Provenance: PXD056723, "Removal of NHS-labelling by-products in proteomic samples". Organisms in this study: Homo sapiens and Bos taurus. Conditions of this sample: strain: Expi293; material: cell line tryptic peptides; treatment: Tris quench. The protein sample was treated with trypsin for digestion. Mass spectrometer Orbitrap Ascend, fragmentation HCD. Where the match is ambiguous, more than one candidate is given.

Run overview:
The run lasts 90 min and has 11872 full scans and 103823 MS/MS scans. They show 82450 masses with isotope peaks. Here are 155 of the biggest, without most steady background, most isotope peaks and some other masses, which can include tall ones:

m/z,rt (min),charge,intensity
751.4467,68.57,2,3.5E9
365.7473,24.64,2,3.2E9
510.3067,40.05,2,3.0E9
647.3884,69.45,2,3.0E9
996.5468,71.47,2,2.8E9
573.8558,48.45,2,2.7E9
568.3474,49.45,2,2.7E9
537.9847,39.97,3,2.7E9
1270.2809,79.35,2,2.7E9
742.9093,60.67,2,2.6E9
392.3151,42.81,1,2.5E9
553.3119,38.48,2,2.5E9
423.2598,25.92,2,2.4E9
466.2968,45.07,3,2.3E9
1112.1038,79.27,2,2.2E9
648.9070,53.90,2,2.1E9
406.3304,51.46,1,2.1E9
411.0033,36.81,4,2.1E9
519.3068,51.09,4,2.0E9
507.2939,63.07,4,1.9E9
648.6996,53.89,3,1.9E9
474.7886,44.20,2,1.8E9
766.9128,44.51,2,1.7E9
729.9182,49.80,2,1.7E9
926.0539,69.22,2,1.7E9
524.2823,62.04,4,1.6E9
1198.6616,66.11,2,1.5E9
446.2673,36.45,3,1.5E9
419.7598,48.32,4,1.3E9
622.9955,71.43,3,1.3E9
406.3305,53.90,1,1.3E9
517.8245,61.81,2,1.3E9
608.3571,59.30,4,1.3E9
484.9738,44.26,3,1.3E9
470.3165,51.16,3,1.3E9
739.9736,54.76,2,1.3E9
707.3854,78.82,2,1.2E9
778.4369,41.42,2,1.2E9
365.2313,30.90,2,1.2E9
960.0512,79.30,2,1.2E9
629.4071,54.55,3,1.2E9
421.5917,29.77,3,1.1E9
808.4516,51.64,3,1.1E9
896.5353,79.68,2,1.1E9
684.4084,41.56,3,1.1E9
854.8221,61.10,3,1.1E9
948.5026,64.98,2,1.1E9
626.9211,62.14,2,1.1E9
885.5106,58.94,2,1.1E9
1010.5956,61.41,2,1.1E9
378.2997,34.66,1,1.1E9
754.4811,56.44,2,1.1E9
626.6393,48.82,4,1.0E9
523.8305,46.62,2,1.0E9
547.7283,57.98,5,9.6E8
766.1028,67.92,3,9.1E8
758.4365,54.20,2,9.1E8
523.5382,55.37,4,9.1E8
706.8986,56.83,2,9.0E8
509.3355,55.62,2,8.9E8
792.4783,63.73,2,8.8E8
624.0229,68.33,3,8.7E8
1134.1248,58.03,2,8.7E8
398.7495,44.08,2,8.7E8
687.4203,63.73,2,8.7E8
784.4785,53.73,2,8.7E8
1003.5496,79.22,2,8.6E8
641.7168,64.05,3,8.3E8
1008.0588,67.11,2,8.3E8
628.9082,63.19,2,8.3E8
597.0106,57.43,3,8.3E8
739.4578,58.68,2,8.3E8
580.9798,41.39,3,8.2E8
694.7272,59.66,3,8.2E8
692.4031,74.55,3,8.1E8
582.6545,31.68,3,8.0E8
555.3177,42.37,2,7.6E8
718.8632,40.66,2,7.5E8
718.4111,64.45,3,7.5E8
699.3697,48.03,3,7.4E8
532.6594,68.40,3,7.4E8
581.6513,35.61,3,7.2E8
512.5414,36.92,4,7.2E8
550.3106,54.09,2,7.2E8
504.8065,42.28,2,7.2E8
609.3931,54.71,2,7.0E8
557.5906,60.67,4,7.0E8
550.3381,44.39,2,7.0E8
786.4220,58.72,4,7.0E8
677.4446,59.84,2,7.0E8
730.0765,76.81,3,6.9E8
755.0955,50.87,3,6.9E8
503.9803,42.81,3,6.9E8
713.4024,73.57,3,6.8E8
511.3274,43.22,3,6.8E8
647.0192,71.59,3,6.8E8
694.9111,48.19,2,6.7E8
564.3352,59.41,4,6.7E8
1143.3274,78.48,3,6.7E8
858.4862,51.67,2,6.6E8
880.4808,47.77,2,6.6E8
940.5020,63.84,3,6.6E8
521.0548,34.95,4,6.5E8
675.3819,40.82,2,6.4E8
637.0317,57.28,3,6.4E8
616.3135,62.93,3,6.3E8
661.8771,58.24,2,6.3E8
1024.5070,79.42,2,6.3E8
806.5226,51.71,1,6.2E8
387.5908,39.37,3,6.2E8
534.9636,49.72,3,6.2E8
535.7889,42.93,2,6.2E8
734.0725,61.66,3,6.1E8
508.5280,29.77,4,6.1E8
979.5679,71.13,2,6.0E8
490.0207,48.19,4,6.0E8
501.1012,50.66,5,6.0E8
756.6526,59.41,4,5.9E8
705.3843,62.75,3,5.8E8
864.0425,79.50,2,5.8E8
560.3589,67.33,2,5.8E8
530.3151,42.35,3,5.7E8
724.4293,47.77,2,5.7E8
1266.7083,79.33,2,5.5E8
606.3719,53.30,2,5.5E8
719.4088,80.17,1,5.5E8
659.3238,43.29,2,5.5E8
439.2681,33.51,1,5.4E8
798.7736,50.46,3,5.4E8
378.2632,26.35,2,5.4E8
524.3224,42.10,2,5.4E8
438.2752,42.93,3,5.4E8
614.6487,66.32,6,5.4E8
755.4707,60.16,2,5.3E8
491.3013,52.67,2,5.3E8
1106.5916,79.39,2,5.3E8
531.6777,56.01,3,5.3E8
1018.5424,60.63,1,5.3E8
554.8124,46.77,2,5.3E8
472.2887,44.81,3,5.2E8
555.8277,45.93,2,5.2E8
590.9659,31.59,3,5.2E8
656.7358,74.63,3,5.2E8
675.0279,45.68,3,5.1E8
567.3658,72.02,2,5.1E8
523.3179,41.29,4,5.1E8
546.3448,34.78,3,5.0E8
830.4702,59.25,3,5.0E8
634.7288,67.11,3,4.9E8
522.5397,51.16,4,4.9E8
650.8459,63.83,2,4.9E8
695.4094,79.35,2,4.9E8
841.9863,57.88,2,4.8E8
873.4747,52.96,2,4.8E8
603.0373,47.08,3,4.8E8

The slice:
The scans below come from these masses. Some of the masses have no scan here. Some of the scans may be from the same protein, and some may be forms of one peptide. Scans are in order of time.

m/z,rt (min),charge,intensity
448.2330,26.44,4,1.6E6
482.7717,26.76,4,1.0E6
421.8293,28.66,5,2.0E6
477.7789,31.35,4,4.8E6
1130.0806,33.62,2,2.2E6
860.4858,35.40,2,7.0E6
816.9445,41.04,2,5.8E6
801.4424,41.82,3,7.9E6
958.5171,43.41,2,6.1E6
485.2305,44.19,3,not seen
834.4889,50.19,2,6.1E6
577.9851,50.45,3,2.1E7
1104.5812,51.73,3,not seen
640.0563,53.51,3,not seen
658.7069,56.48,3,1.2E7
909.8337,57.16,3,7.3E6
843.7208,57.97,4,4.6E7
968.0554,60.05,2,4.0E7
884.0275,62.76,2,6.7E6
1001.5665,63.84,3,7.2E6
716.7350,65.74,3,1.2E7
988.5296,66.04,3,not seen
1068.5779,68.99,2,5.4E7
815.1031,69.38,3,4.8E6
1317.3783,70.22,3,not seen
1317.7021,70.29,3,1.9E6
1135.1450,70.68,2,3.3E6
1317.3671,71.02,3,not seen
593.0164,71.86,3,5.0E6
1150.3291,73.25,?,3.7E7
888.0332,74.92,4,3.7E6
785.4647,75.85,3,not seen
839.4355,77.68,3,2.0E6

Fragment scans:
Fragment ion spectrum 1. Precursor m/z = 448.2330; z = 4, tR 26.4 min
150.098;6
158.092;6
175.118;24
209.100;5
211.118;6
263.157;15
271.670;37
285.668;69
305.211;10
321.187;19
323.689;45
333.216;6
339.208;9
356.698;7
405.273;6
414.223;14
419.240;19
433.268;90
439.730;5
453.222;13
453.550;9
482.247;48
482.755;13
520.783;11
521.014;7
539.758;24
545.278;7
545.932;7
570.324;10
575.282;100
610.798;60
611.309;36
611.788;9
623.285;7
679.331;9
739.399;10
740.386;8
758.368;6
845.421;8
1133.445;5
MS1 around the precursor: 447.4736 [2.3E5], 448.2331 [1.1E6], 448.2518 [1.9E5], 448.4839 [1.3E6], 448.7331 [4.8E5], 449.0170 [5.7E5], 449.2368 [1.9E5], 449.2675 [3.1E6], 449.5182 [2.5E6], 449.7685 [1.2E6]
Fragment ions: y10++ (575.28), b1 (433.27), b2++ (285.67), y11++ (610.80), y8++ (482.25), y5++ (323.69), y1 (175.12), y9++ (539.76), b3++ (321.19), y3 (419.24), b5++ (414.22), y12+++ (453.22), tag ion (305.21), b2 (570.32), y12++ (679.33), y7-NH3 (845.42), b4++ (356.70), a1 (405.27), y1-NH3 (158.09), int(HA) (209.10)
Top hit: [TMTpro]-QHAADTSEARPFR
Est. probability: 0.99
Lower-ranked matches: none close

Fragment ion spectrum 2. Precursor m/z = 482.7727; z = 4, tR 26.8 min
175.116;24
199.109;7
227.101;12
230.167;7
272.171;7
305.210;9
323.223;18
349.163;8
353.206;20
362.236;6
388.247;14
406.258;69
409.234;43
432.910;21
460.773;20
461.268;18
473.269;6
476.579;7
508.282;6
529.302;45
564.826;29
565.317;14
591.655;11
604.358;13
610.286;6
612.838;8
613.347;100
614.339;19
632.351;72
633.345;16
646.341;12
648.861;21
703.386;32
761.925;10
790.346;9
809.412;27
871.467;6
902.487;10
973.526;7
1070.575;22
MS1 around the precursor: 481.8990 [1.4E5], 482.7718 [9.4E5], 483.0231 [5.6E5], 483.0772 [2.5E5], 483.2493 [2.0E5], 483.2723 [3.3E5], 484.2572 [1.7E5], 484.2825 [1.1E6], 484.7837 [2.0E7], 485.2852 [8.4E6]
Fragment ions: y8++ (613.35), b3 (632.35), b1 (406.26), y6++ (529.30), y8+++ (409.23), b4 (703.39), y7++ (564.83), y1 (175.12), y9+++ (432.91), y9++ (648.86), y5++ (460.77), y6+++ (353.21), b3-H2O (614.34), a3 (604.36), int(PE) (227.10), y11++ (761.93), tag ion (305.21), y2 (272.17), y11+++ (508.28), b6 (871.47)
Top hit: [TMTpro]-TPEAPAHSEK[TMTpro]PR
Est. probability: 0.99
Lower-ranked matches: none close

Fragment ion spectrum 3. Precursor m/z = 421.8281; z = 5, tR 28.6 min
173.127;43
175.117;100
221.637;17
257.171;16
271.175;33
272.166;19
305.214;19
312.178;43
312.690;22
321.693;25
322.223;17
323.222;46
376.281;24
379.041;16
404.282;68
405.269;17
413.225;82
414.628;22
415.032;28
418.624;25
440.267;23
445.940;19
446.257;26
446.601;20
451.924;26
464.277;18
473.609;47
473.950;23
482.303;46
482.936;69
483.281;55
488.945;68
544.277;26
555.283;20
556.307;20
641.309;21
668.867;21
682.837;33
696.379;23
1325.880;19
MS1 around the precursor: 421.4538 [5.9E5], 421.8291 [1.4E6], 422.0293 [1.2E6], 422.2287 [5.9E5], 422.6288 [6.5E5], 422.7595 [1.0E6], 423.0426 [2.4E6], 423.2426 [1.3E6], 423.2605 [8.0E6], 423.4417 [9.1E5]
Fragment ions: y1 (175.12), y3 (413.23), b1 (404.28), b10+++ (488.95), y2 (312.18), y11++ (682.84), b2++ (271.18), b9+++ (446.26), y4 (544.28), b3++ (321.69), a1 (376.28), b3-H2O++ (312.69), y5 (641.31), tag ion (305.21)
Top hit: [TMTpro]-VHTVVDRPQQPMTHR
Est. probability: 0.99
Lower-ranked matches: none close

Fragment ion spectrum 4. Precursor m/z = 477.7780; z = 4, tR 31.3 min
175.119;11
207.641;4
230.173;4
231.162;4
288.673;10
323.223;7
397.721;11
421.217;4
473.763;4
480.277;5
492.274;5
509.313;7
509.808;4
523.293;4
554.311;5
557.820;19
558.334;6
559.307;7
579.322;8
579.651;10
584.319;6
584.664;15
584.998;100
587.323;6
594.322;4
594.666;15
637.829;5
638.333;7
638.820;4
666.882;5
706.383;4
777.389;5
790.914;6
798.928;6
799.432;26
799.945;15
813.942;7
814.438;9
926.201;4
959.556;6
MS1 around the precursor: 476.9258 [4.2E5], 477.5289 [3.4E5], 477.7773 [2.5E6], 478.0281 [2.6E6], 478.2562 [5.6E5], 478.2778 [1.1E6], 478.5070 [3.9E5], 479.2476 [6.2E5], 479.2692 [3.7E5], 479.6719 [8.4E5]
Fragment ions: b4++ (397.72), y1 (175.12), b2++ (288.67), b2-NH3 (559.31), y6++ (509.31), b2-H2O (558.33), b8++ (587.32), y9++ (666.88), b7++ (523.29), b3-NH3 (706.38), b1++ (231.16)
Top hit: [TMTpro]-RDFAPPGQQK[TMTpro]R
Est. probability: 0.99
Lower-ranked matches: none close

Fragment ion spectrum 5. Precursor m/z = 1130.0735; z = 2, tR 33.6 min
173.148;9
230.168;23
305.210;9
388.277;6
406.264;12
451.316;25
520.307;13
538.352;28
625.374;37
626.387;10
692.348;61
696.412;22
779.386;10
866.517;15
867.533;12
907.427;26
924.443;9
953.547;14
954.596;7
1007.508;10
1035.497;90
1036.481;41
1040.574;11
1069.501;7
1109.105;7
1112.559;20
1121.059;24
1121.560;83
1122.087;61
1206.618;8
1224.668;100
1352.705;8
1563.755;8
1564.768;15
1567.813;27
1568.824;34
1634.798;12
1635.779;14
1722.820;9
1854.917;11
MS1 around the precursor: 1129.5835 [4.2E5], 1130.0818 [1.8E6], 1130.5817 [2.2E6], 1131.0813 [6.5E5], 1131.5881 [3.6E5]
Fragment ions: y10 (1224.67), b7 (1035.50), precursor-NH3++ (1121.56), b4 (692.35), y3 (625.37), y13 13C (1568.82), y2 (538.35), y13 (1567.81), b6 (907.43), y1 (451.32), precursor-H2O++ (1121.06), y4 (696.41), y6 (866.52), y7 (953.55), b2 (520.31), b1 (406.26), b14 (1634.80), y8 (1040.57), b5 (779.39), tag ion (305.21), y15-NH3 (1722.82), y11 (1352.71), b13 (1563.76)
Top hit: [TMTpro]-TNGDSQQPSSSGLASSK[TMTpro]
Est. probability: 0.99
Lower-ranked matches: none close

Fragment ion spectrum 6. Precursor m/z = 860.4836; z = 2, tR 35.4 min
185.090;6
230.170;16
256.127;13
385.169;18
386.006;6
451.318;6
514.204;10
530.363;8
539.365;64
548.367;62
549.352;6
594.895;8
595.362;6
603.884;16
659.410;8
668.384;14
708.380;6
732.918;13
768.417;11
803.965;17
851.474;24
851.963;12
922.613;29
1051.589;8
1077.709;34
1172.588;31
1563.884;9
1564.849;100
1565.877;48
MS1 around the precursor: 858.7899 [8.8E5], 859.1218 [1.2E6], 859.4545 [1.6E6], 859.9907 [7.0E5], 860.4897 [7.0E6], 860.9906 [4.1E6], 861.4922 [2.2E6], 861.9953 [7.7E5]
Fragment ions: y2 (548.37), y4 (1077.71), b8 (1172.59), precursor-H2O++ (851.47), b4 (385.17), y9++ (803.97), y5++ (603.88), y7++ (732.92), b3 (256.13), precursor-NH3++ (851.96), b5 (514.20), y6-H2O++ (659.41), y1 (451.32), y5-NH3++ (595.36), b2 (185.09)
Top hit: [Acetyl]-AAAEEEPK[TMTpro]PK[TMTpro]
Est. probability: 0.99
Lower-ranked matches: none close

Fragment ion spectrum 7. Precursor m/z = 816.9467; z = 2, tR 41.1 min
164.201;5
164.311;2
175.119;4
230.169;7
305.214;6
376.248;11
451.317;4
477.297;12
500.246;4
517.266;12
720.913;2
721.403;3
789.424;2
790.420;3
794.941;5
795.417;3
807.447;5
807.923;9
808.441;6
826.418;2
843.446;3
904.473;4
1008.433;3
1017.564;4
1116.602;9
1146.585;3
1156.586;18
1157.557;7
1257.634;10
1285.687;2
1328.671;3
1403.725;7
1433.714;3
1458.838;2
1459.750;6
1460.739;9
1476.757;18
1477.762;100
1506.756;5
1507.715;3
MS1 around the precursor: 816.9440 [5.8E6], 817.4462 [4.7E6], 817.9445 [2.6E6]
Fragment ions: y11 (1156.59), b2 (477.30), y5 (517.27), b1 (376.25), y12 (1257.63), b8 (1116.60), precursor-H2O++ (807.92), precursor-NH3++ (808.44), tag ion (305.21), y5-NH3 (500.25), b7 (1017.56), y1 (175.12), b6 (904.47), y8 (843.45), b5 (790.42)
Top hit: [TMTpro]-ATPSENLVPSSAR
Est. probability: 0.90
Lower-ranked matches: none close

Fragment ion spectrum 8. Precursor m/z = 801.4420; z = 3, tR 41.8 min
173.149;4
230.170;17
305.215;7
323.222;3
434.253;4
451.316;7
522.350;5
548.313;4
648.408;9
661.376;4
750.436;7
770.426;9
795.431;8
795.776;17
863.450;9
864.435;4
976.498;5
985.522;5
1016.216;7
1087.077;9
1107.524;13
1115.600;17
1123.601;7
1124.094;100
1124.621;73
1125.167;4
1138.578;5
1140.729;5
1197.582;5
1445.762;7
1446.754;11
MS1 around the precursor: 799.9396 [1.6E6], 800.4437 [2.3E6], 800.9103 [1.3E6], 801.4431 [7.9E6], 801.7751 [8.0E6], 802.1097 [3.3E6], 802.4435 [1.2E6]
Fragment ions: precursor-NH3+++ (795.78), b7 (1107.52), b8++ (770.43), y6++ (648.41), b5 (863.45), precursor-H2O+++ (795.43), y1 (451.32), y4 (750.44), b12++ (976.50), y2 (522.35), b1 (434.25), b3 (661.38)
Top hit: [TMTpro]-ENLSDEDK[TMTpro]LNNAK[TMTpro]
Est. probability: 0.99
Lower-ranked matches: none close

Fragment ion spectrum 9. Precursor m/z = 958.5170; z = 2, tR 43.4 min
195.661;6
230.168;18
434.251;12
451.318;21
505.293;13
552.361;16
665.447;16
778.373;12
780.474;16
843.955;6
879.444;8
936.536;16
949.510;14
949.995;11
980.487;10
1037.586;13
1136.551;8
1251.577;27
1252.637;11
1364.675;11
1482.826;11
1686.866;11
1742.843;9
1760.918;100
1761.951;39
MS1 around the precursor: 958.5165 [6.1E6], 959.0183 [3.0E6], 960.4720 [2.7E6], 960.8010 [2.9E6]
Fragment ions: b10 (1251.58), y1 (451.32), y3 (665.45), y4 (780.47), y2 (552.36), precursor-H2O++ (949.51), b2 (505.29), b1 (434.25), b5 (778.37), y12 (1482.83), precursor-NH3++ (950.00), b11 (1364.68), b7 (980.49), b6 (879.44), b9 (1136.55)
Top hit: [TMTpro]-EASGETTGVDITK[TMTpro]
Est. probability: 0.99
Lower-ranked matches: none close

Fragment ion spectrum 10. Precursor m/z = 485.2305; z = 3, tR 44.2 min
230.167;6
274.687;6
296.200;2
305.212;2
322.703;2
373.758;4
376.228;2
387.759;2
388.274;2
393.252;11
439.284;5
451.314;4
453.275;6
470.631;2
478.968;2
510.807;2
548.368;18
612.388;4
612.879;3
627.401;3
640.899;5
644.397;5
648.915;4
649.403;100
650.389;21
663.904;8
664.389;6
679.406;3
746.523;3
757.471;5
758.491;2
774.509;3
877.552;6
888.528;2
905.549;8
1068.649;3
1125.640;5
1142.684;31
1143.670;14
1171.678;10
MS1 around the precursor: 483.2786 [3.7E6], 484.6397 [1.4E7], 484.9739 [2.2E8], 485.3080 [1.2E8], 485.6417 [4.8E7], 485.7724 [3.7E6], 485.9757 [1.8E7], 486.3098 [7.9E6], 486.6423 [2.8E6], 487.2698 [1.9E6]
Fragment ions: none
Top hit: no peptide assigned

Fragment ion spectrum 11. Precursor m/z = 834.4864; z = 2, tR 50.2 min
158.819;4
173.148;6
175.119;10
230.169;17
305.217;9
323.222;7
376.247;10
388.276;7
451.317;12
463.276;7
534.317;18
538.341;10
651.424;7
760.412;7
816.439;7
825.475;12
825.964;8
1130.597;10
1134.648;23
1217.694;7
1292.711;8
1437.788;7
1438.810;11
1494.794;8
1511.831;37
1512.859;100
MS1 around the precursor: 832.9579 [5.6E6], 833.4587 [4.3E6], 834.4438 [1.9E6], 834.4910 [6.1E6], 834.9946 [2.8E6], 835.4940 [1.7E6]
Fragment ions: y8 (1134.65), b3 (534.32), precursor-H2O++ (825.48), y1 (451.32), b1 (376.25), y2 (538.34), precursor-NH3++ (825.96), y10 (1292.71), b10 (1217.69), b5 (760.41), b2 (463.28), y3 (651.42)
Top hit: [TMTpro]-ASAPESGLLSK[TMTpro]
Est. probability: 0.99
Lower-ranked matches: none close

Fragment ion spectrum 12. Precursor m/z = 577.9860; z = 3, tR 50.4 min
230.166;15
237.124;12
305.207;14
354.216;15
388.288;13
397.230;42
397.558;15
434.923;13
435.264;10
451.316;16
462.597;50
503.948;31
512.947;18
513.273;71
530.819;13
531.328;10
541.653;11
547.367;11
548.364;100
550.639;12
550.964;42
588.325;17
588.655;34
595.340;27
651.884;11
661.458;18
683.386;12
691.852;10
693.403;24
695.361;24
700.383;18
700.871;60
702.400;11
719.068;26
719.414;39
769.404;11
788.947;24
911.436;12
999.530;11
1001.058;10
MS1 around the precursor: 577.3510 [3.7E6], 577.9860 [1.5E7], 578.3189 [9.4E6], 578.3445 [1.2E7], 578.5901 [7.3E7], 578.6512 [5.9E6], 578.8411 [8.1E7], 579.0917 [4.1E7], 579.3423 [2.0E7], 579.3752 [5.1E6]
Fragment ions: b5++ (595.34), b7-H2O++ (693.40), b4++ (530.82), b6++ (651.88), b7++ (702.40)
Top hit: [TMTpro]-AK[TMTpro]HDELTYF
Est. probability: 0.90
Lower-ranked matches: none close

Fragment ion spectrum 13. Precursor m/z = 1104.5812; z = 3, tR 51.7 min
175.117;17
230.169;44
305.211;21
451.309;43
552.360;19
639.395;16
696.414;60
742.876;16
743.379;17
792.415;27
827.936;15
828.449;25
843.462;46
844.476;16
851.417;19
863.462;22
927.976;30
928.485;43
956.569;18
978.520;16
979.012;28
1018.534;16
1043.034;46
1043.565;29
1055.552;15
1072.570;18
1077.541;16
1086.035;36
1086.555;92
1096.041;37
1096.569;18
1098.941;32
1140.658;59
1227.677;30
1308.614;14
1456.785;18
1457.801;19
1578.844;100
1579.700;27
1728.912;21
Fragment ions: y4 (696.41), y8 (1140.66), b12++ 13C (928.49), y1 (451.31), b15++ (1086.04), y9 (1227.68), b12++ (927.98), b13++ 13C (979.01), b9++ (792.42), b11++ (863.46), tag ion (305.21), y2 (552.36), b5 (851.42), y6 (956.57), y11 (1456.79), b8++ 13C (743.38), b15-NH3++ (1077.54), y3 (639.40), b8++ (742.88), b13++ (978.52), b10++ (827.94)
Top hit: [TMTpro]-NSESESNK[TMTpro]VAAETQSPSLFGSTK[TMTpro] isolated at M+1
Est. probability: 0.99
Lower-ranked matches: none close

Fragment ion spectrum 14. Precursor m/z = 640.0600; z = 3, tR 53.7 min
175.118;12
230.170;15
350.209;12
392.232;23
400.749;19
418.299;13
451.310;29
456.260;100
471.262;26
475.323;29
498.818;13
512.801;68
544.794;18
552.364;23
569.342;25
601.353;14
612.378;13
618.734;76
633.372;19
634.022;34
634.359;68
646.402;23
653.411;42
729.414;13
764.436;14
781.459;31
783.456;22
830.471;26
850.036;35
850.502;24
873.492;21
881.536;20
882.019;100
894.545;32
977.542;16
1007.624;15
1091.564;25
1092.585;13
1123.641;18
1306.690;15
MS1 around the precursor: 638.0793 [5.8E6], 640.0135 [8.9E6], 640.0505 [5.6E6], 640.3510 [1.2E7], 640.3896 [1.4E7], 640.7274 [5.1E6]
Fragment ions: b5++ (456.26), b6++ (512.80), y3 (653.41), y5 (894.55), y4 (781.46), y1 (451.31), b7++ (569.34), y2 (552.36), b3 (646.40), b4++ (392.23), b4 (783.46), b8++ (633.37), y6 (1007.62), y4-NH3 (764.44)
Top hit: [TMTpro]-VLEHQLLQTTK[TMTpro]
Est. probability: 0.90
Lower-ranked matches: none close

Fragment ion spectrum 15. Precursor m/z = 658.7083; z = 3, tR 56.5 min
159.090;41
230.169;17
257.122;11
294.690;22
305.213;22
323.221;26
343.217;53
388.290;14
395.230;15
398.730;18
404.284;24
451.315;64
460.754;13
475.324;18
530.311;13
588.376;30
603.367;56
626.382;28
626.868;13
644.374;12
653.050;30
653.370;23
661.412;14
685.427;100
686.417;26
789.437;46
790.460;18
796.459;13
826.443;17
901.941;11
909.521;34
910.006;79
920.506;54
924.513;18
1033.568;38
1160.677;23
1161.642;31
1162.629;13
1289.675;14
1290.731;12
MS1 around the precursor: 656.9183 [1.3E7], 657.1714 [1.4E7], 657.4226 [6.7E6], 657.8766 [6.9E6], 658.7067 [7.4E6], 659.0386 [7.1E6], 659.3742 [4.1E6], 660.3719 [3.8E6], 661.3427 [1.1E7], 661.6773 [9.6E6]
Fragment ions: y3 (685.43), y1 (451.32), b3 (603.37), b5 (920.51), y3++ (343.22), b4 (789.44), Imm-W (159.09), b6 (1033.57), b7 (1161.64), y2 (588.38), precursor-NH3+++ (653.05), b1 (404.28), y2++ (294.69), tag ion (305.21), b2 (475.32), y4-NH3++ (398.73), y5-NH3 (924.51), b8 (1289.68), y4-NH3 (796.46), int(QQ) (257.12)
Top hit: [TMTpro]-VAQWMIQQPHK[TMTpro]
Est. probability: 0.99
Lower-ranked matches: none close

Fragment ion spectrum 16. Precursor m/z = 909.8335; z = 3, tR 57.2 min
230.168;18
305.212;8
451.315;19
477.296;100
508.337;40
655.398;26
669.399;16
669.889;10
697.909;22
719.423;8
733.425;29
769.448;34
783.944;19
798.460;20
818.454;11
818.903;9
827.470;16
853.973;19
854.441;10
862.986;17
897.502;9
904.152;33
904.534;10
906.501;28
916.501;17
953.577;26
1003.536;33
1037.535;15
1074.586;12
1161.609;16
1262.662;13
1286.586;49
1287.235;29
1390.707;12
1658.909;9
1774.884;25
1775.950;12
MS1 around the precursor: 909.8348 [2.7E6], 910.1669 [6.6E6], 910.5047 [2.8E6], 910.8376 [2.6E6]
Fragment ions: b3++ (477.30), y2 (508.34), y4 (769.45), y6 (1003.54), precursor-NH3+++ (904.15), b9++ (733.43), b13++ (906.50), y3 (655.40), b3 (953.58), y15 (1774.88), b8++ (697.91), b10++ (783.94), y1 (451.32), b12-H2O++ (853.97), b12++ (862.99), y5 (916.50), b7++ (669.40), y8 (1161.61), b11++ (827.47), y9 (1262.66), y7 (1074.59), y11 (1390.71), b11-H2O++ (818.45), b13-H2O++ (897.50), tag ion (305.21)
Top hit: [TMTpro]-K[TMTpro]TDPSSLGATSASFNFGK[TMTpro]
Est. probability: 0.99
Lower-ranked matches: none close

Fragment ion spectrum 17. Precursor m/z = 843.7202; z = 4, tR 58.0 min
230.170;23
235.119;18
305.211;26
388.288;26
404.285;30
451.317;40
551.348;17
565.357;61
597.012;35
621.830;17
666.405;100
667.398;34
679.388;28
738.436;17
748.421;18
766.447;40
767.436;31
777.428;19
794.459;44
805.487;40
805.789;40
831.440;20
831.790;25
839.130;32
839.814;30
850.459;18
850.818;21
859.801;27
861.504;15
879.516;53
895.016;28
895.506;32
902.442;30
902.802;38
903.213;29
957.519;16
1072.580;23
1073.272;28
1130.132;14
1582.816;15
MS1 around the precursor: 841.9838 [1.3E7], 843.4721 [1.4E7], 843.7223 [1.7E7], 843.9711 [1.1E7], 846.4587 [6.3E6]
Fragment ions: y3 (666.41), y2 (565.36), b5 (879.52), y4 (794.46), b4 (766.45), y1 (451.32), b10+++ (597.01), b15+++ (767.44), b1 (404.29), b10++ (895.02), b17+++ (859.80), tag ion (305.21), y4-NH3 (777.43), b4-H2O (748.42), int(PH) (235.12), b8++ (621.83), b2 (551.35), b14+++ (738.44), y5 (957.52), b5-H2O (861.50)
Top hit: [TMTpro]-VFQSLPHENK[TMTpro]PLTLSNYQTNK[TMTpro] isolated at M+1
Est. probability: 0.60
Lower-ranked matches: [TMTpro]-VFQSLPHEN[Deamidated]K[TMTpro]PLTLSNYQTNK[TMTpro] [0.15]; [TMTpro]-VFQSLPHENK[TMTpro]PLTLSN[Deamidated]YQTNK[TMTpro] [0.10]

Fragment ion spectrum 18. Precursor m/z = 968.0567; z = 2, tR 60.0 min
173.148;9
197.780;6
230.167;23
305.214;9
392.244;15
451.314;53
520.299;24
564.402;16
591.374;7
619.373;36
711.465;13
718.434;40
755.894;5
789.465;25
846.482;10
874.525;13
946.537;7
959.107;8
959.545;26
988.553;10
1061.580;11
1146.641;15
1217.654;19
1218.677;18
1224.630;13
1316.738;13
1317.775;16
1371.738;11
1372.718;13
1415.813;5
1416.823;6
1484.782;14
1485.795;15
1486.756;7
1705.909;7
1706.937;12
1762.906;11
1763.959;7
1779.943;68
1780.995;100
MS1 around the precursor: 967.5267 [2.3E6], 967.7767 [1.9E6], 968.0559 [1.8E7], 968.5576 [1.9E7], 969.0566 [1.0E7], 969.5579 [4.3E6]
Fragment ions: y1 (451.31), b4 (718.43), b3 (619.37), precursor-NH3++ (959.55), b5 (789.47), b2 (520.30), y8 (1217.65), y2 (564.40), b11 13C (1485.80), y7 (1146.64), b1 (392.24), b11 (1484.78), y9 (1316.74), y3 (711.47), b9 (1224.63), y4 (874.53), b10 (1371.74), b8 (1061.58), b6 (846.48), y5 (988.55), tag ion (305.21), a3 (591.37), y10 13C (1416.82), y10 (1415.81)
Top hit: [TMTpro]-SQVVAGTNYFIK[TMTpro]
Est. probability: 0.99
Lower-ranked matches: none close

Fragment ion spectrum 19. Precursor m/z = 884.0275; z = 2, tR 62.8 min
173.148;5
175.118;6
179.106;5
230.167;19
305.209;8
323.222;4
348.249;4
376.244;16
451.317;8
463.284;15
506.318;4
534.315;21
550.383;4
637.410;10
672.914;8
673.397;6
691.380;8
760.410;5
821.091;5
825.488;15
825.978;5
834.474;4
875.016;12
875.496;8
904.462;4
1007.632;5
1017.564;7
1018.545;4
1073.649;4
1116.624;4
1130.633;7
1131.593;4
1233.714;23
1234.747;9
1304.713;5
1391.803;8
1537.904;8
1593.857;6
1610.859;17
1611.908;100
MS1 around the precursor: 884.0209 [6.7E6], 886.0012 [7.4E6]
Relative to scan 11, this peptide measures about 99.08 Da heavier. Shared peaks include that scan's b1, b2, b3 and b5. Shifted by that mass: scan 11's y2 to 637.41 (y3 here), y8 to 1233.71 (y9 here), y10 to 1391.80 (y11 here).
Fragment ions: y9 (1233.71), b3 (534.32), b1 (376.24), b2 (463.28), b11++ (825.49), precursor-H2O++ (875.02), y3 (637.41), y11 (1391.80), tag ion (305.21), precursor-NH3++ (875.50), b9 (1130.63), b8 (1017.56), y7 (1007.63), b5 (760.41), y2 (550.38), a1 (348.25), b7 (904.46), a3 (506.32)
Top hit: [TMTpro]-ASAPESGLLSK[TMTpro]V
Est. probability: 0.90
Lower-ranked matches: none close

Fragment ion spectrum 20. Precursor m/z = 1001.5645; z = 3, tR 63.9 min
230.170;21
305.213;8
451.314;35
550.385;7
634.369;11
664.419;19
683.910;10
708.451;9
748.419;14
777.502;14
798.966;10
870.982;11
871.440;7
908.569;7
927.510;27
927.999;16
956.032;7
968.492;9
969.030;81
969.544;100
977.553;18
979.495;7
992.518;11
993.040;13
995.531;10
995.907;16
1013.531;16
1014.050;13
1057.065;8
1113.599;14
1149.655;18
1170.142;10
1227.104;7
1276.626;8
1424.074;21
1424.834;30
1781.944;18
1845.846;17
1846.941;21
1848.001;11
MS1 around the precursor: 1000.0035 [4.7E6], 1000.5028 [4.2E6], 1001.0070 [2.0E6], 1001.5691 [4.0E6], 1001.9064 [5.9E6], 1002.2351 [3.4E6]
Fragment ions: y1 (451.31), b12++ (927.51), y3 (664.42), y8 (1149.66), precursor-NH3+++ (995.91), b14++ (1013.53), b8++ (748.42), y4 (777.50), b16++ (1113.60), y15-NH3 (1848.00), b11++ (870.98), b6++ (634.37), b7++ (683.91), b17++ (1170.14), b9++ (798.97), tag ion (305.21), b15++ (1057.07), y2 (550.39), b13++ (956.03)
Top hit: [TMTpro]-SSQK[TMTpro]VEVETSGIGDSLLNVK[TMTpro]
Est. probability: 0.99
Lower-ranked matches: none close

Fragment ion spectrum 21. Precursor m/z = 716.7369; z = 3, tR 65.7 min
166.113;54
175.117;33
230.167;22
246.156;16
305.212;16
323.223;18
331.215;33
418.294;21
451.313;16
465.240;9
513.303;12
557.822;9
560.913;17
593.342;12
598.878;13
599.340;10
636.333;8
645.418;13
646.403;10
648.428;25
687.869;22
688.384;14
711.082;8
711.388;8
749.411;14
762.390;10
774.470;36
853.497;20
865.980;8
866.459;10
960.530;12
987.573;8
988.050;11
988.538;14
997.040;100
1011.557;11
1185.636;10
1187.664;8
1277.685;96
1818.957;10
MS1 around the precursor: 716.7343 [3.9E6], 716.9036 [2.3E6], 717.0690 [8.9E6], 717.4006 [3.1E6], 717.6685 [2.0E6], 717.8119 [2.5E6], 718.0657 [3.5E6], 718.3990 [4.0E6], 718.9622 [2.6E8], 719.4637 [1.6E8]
Fragment ions: y12 (1277.69), y2++ (166.11), b4 (774.47), y1 (175.12), y2 (331.22), y13++ (687.87), b1 (418.29), b5-H2O (853.50), tag ion (305.21), b3 (645.42), y6-NH3 (762.39)
Top hit: [TMTpro]-IINEPTAAAIAYGLDRR
Est. probability: 0.90
Lower-ranked matches: none close

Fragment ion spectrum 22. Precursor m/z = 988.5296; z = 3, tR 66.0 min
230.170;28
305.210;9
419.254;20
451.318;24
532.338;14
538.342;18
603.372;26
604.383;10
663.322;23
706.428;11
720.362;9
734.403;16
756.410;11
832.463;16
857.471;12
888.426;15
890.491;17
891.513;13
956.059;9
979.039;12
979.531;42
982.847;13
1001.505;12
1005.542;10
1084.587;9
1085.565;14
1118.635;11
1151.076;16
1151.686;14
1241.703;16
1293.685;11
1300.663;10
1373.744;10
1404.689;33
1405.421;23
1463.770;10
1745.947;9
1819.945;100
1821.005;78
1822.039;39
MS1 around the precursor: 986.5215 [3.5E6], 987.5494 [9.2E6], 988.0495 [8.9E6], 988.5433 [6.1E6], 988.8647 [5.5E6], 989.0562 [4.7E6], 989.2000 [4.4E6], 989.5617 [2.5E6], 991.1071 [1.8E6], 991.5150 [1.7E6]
Fragment ions: b4 (663.32), b2 (419.25), y12++ (832.46), b7 (888.43), precursor-NH3+++ (982.85), b8 (1001.51), y8 (1293.69), b11 (1300.66), b5 (720.36), tag ion (305.21)
Top hit: [TMTpro]-GGEDGPAIAIDLSGINETNDLK[TMTpro]R
Est. probability: 0.90
Lower-ranked matches: none close

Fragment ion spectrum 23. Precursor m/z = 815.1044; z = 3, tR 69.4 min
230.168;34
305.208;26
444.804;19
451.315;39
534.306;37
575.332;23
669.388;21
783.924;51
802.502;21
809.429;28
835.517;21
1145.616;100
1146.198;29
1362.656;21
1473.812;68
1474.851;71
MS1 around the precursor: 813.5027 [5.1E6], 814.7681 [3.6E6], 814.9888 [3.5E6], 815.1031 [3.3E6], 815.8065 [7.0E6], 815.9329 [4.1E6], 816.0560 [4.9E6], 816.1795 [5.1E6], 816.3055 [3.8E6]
Fragment ions: none
Top hit: unidentified

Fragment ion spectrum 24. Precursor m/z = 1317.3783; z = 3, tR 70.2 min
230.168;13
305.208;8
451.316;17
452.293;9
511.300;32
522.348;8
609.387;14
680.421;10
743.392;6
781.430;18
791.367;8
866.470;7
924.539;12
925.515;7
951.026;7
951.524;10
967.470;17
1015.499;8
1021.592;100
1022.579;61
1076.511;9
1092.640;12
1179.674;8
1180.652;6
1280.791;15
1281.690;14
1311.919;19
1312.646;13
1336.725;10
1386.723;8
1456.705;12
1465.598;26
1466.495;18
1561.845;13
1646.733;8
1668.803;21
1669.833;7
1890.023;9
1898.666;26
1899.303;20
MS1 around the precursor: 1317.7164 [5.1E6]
Fragment ions: y7 (1021.59), y7++ (511.30), b11++ (781.43), y1 (451.32), y3 (609.39), b11 (1561.85), y6 (924.54), y8 (1092.64), y4 (680.42), b14++ 13C (951.52), y9 (1179.67), y2 (522.35), b8 (1015.50), b14++ (951.03), b4 (743.39)
Top hit: [TMTpro]-FSGFGSGAGGK[TMTpro]PLEGLSNGNNITSAPPFASAK[TMTpro]
Est. probability: 0.90
Lower-ranked matches: none close

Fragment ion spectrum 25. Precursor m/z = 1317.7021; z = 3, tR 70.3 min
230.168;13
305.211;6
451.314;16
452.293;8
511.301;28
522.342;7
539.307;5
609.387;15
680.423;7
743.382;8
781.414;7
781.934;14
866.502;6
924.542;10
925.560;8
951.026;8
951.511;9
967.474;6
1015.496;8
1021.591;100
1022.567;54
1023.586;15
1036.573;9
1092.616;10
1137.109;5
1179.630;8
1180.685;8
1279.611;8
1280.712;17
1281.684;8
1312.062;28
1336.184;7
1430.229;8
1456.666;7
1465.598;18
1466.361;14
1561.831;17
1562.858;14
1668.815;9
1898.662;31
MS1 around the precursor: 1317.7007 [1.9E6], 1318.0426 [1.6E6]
Fragment ions: none
Top hit: none found

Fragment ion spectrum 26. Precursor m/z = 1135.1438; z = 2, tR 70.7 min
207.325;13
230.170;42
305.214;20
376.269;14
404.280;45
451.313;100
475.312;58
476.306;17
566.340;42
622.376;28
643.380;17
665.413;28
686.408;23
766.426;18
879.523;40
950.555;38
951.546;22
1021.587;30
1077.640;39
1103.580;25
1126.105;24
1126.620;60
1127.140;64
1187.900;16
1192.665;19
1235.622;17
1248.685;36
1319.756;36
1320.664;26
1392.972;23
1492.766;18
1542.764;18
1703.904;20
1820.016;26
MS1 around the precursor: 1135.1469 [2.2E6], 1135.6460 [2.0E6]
Fragment ions: y1 (451.31), precursor-NH3++ (1126.62), b2 (475.31), b1 (404.28), y2 (566.34), b6 (879.52), y7 (1077.64), b7 (950.56), y9 (1248.69), y10 (1319.76), b8 (1021.59), b3 (622.38), y3 (665.41), tag ion (305.21), b10 (1192.67), b5 (766.43)
Top hit: [TMTpro]-VAFGSLAANGPTTLVDK[TMTpro]
Est. probability: 0.99
Lower-ranked matches: none close

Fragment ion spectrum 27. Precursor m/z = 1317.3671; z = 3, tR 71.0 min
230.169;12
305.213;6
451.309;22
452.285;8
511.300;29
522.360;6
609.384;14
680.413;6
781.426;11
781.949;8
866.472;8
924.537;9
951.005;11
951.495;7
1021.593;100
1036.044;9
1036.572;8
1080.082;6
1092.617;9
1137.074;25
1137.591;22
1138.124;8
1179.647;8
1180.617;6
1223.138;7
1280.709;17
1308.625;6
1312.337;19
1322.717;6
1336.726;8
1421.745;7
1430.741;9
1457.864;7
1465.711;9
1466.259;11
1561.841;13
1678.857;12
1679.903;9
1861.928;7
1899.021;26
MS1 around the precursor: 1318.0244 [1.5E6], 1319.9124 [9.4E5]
Same precursor as scan 24. The peaks in common include that scan's y2, y3, y4, y6, y7, y7++, y8 and y9.
Fragment ions: y7 (1021.59), y7++ (511.30), y1 (451.31), y20-H2O++ (1137.59), y10 (1280.71), y3 (609.38), b11 (1561.84), b14++ (951.01), b11++ (781.43), y8 (1092.62), y6 (924.54), y9 (1179.65), b1 (452.29), y16-H2O (1861.93), y2 (522.36), tag ion (305.21), y4 (680.41)
Top hit: [TMTpro]-FSGFGSGAGGK[TMTpro]PLEGLSNGNNITSAPPFASAK[TMTpro]
Est. probability: 0.90
Lower-ranked matches: none close

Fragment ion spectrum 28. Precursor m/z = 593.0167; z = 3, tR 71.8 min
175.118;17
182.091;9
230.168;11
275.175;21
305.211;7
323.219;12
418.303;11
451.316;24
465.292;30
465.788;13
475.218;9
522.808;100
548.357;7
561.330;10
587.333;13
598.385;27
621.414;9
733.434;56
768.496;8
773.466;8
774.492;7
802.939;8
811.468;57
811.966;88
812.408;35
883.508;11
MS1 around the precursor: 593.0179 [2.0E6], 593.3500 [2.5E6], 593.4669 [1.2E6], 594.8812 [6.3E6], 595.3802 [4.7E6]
Fragment ions: y9++ (522.81), b4 (733.43), y8++ (465.29), y1 (175.12), precursor-NH3+++ (587.33), b1 (418.30), y5 (561.33), y7 (773.47), tag ion (305.21)
Top hit: [TMTpro]-LSLDDRVLSSLVR
Est. probability: 0.90
Lower-ranked matches: none close

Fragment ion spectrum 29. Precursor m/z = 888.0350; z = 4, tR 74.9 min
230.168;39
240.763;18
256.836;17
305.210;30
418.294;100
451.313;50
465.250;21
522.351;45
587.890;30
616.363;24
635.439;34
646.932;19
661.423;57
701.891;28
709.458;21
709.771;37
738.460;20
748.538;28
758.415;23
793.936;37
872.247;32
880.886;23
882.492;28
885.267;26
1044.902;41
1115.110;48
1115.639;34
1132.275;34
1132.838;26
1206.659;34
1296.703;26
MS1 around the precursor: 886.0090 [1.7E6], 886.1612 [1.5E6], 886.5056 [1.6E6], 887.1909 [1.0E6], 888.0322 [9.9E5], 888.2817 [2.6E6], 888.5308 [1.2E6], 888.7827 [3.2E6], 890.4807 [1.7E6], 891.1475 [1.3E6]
Fragment ions: b1 (418.29), b6++ (661.42), y1 (451.31), y2 (522.35), y3 (635.44), tag ion (305.21), b5++ (587.89), y4 (748.54), b11+++ (709.46), b8++ (738.46)
Top hit: [TMTpro]-IPLNK[TMTpro]FPGFAK[TMTpro]PGTEQYLLAK[TMTpro]
Est. probability: 0.90
Lower-ranked matches: none close

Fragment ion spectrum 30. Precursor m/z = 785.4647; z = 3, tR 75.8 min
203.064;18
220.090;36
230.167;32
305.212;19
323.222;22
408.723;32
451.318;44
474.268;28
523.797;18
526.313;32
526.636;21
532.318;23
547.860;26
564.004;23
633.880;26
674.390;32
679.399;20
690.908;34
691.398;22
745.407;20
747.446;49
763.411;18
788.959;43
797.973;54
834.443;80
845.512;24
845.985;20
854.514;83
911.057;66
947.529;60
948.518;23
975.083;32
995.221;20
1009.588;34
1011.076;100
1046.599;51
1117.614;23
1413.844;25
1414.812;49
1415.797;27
Fragment ions: b5 (834.44), b6 (947.53), b7 (1046.60), y1 (451.32), tag ion (305.21)
Top hit: [TMTpro]-EEIASLVAEQPK[TMTpro]K[TMTpro]
Est. probability: 0.30
Lower-ranked matches: [TMTpro]-EEISALVAEQPK[TMTpro]K[TMTpro] [0.05]
The peaks leave doubt about the order of one residue pair.

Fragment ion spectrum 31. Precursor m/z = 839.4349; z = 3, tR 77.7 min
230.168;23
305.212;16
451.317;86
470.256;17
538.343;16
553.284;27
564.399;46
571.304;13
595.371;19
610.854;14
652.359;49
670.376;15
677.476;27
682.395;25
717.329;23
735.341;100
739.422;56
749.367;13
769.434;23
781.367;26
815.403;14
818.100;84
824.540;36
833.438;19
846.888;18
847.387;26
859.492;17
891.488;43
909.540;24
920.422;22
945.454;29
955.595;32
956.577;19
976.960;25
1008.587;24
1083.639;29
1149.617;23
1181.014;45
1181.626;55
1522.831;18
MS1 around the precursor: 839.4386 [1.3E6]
Fragment ions: b4 (735.34), y1 (451.32), precursor-CH4SO+++ (818.10), y2 (564.40), y12++ (891.49), y4 (824.54), y5 (955.60), y6 (1083.64), y3 (677.48), b12++ 13C (847.39), b11++ (781.37), b14++ (976.96), b10++ (717.33), b13++ (920.42), precursor-H2O+++ (833.44), b12++ (846.89), y12-CH4SO++ (859.49), tag ion (305.21), y7++ (610.85)
Top hit: [TMTpro]-ADEDPIM[Oxidation]GFHQMFLLK[TMTpro]
Est. probability: 0.99
Lower-ranked matches: none close

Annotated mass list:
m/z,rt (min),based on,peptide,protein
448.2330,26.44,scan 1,[TMTpro]-QHAADTSEARPFR,SPATS2L
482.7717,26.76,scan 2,[TMTpro]-TPEAPAHSEK[TMTpro]PR,SPATS2L
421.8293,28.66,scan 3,[TMTpro]-VHTVVDRPQQPMTHR,BAG3
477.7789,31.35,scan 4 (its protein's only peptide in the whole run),[TMTpro]-RDFAPPGQQK[TMTpro]R,TMEM109 (rests on one peptide)
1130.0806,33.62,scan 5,[TMTpro]-TNGDSQQPSSSGLASSK[TMTpro],NUP50
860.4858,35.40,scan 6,[Acetyl]-AAAEEEPK[TMTpro]PK[TMTpro],ADK
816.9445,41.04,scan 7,[TMTpro]-ATPSENLVPSSAR,CPSF7
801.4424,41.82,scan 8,[TMTpro]-ENLSDEDK[TMTpro]LNNAK[TMTpro],PLS1
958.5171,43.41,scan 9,[TMTpro]-EASGETTGVDITK[TMTpro],ZC3H11A
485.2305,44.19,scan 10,unlabelled,-
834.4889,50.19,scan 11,[TMTpro]-ASAPESGLLSK[TMTpro],ISOC1
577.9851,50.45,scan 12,[TMTpro]-AK[TMTpro]HDELTYF,CSTB
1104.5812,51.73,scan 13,[TMTpro]-NSESESNK[TMTpro]VAAETQSPSLFGSTK[TMTpro] isolated at M+1,NUP50
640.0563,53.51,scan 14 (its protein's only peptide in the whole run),[TMTpro]-VLEHQLLQTTK[TMTpro],TXNDC9 (rests on one peptide)
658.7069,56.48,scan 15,[TMTpro]-VAQWMIQQPHK[TMTpro],ADK
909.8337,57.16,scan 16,[TMTpro]-K[TMTpro]TDPSSLGATSASFNFGK[TMTpro],NUP50
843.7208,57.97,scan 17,[TMTpro]-VFQSLPHENK[TMTpro]PLTLSNYQTNK[TMTpro] isolated at M+1 (modification uncertain),CSTB
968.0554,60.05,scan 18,[TMTpro]-SQVVAGTNYFIK[TMTpro],CSTB
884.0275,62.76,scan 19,[TMTpro]-ASAPESGLLSK[TMTpro]V,ISOC1
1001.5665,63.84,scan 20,[TMTpro]-SSQK[TMTpro]VEVETSGIGDSLLNVK[TMTpro],ZC3H11A
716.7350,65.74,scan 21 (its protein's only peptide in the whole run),[TMTpro]-IINEPTAAAIAYGLDRR,HSPA6 (rests on one peptide)
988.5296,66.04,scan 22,[TMTpro]-GGEDGPAIAIDLSGINETNDLK[TMTpro]R,PLS1
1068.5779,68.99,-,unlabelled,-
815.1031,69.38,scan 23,unlabelled,-
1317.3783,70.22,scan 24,[TMTpro]-FSGFGSGAGGK[TMTpro]PLEGLSNGNNITSAPPFASAK[TMTpro],NUP50
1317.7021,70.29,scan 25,unlabelled,-
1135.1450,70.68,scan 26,[TMTpro]-VAFGSLAANGPTTLVDK[TMTpro],NUP50
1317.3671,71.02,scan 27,[TMTpro]-FSGFGSGAGGK[TMTpro]PLEGLSNGNNITSAPPFASAK[TMTpro],NUP50
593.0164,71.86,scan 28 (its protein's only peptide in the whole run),[TMTpro]-LSLDDRVLSSLVR,POP5 (rests on one peptide)
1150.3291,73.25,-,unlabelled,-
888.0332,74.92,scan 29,[TMTpro]-IPLNK[TMTpro]FPGFAK[TMTpro]PGTEQYLLAK[TMTpro],SNX9
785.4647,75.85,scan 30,[TMTpro]-EEIASLVAEQPK[TMTpro]K[TMTpro] (only a guess),"SNX9, if the peptide is right"
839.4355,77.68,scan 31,[TMTpro]-ADEDPIM[Oxidation]GFHQMFLLK[TMTpro],NUTF2

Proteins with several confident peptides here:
- Scans 1 and 2: 2 peptides of SPATS2-like protein (SPATS2L, Q9NUQ6). These scans cover residues 498-509 and 512-524 of its 558 residues.
- Scans 5, 13, 16, 24, 26 and 27: 5 peptides of Nuclear pore complex protein Nup50 (NUP50, Q9UKX7). These scans cover residues 73-104, 111-127, 133-149, 207-229 and 258-275 of its 468 residues.
- Scans 6 and 15: 2 peptides of Adenosine kinase (ADK, P55263). These scans cover residues 2-11 and 89-99 of its 362 residues.
- Scans 8 and 22: 2 peptides of Plastin-1 (PLS1, Q14651). These scans cover residues 312-334 and 573-585 of its 629 residues.
- Scans 9 and 20: 2 peptides of Zinc finger CCCH domain-containing protein 11A (ZC3H11A, O75152). These scans cover residues 541-553 and 616-635 of its 810 residues.
- Scans 11 and 19: 2 peptides of Isochorismatase domain-containing protein 1 (ISOC1, Q96CN7). These scans cover residues 287-298 of its 298 residues.
- Scans 12, 17 and 18: 3 peptides of Cystatin-B (CSTB, P04080). These scans cover residues 45-56 and 69-98 of its 98 residues.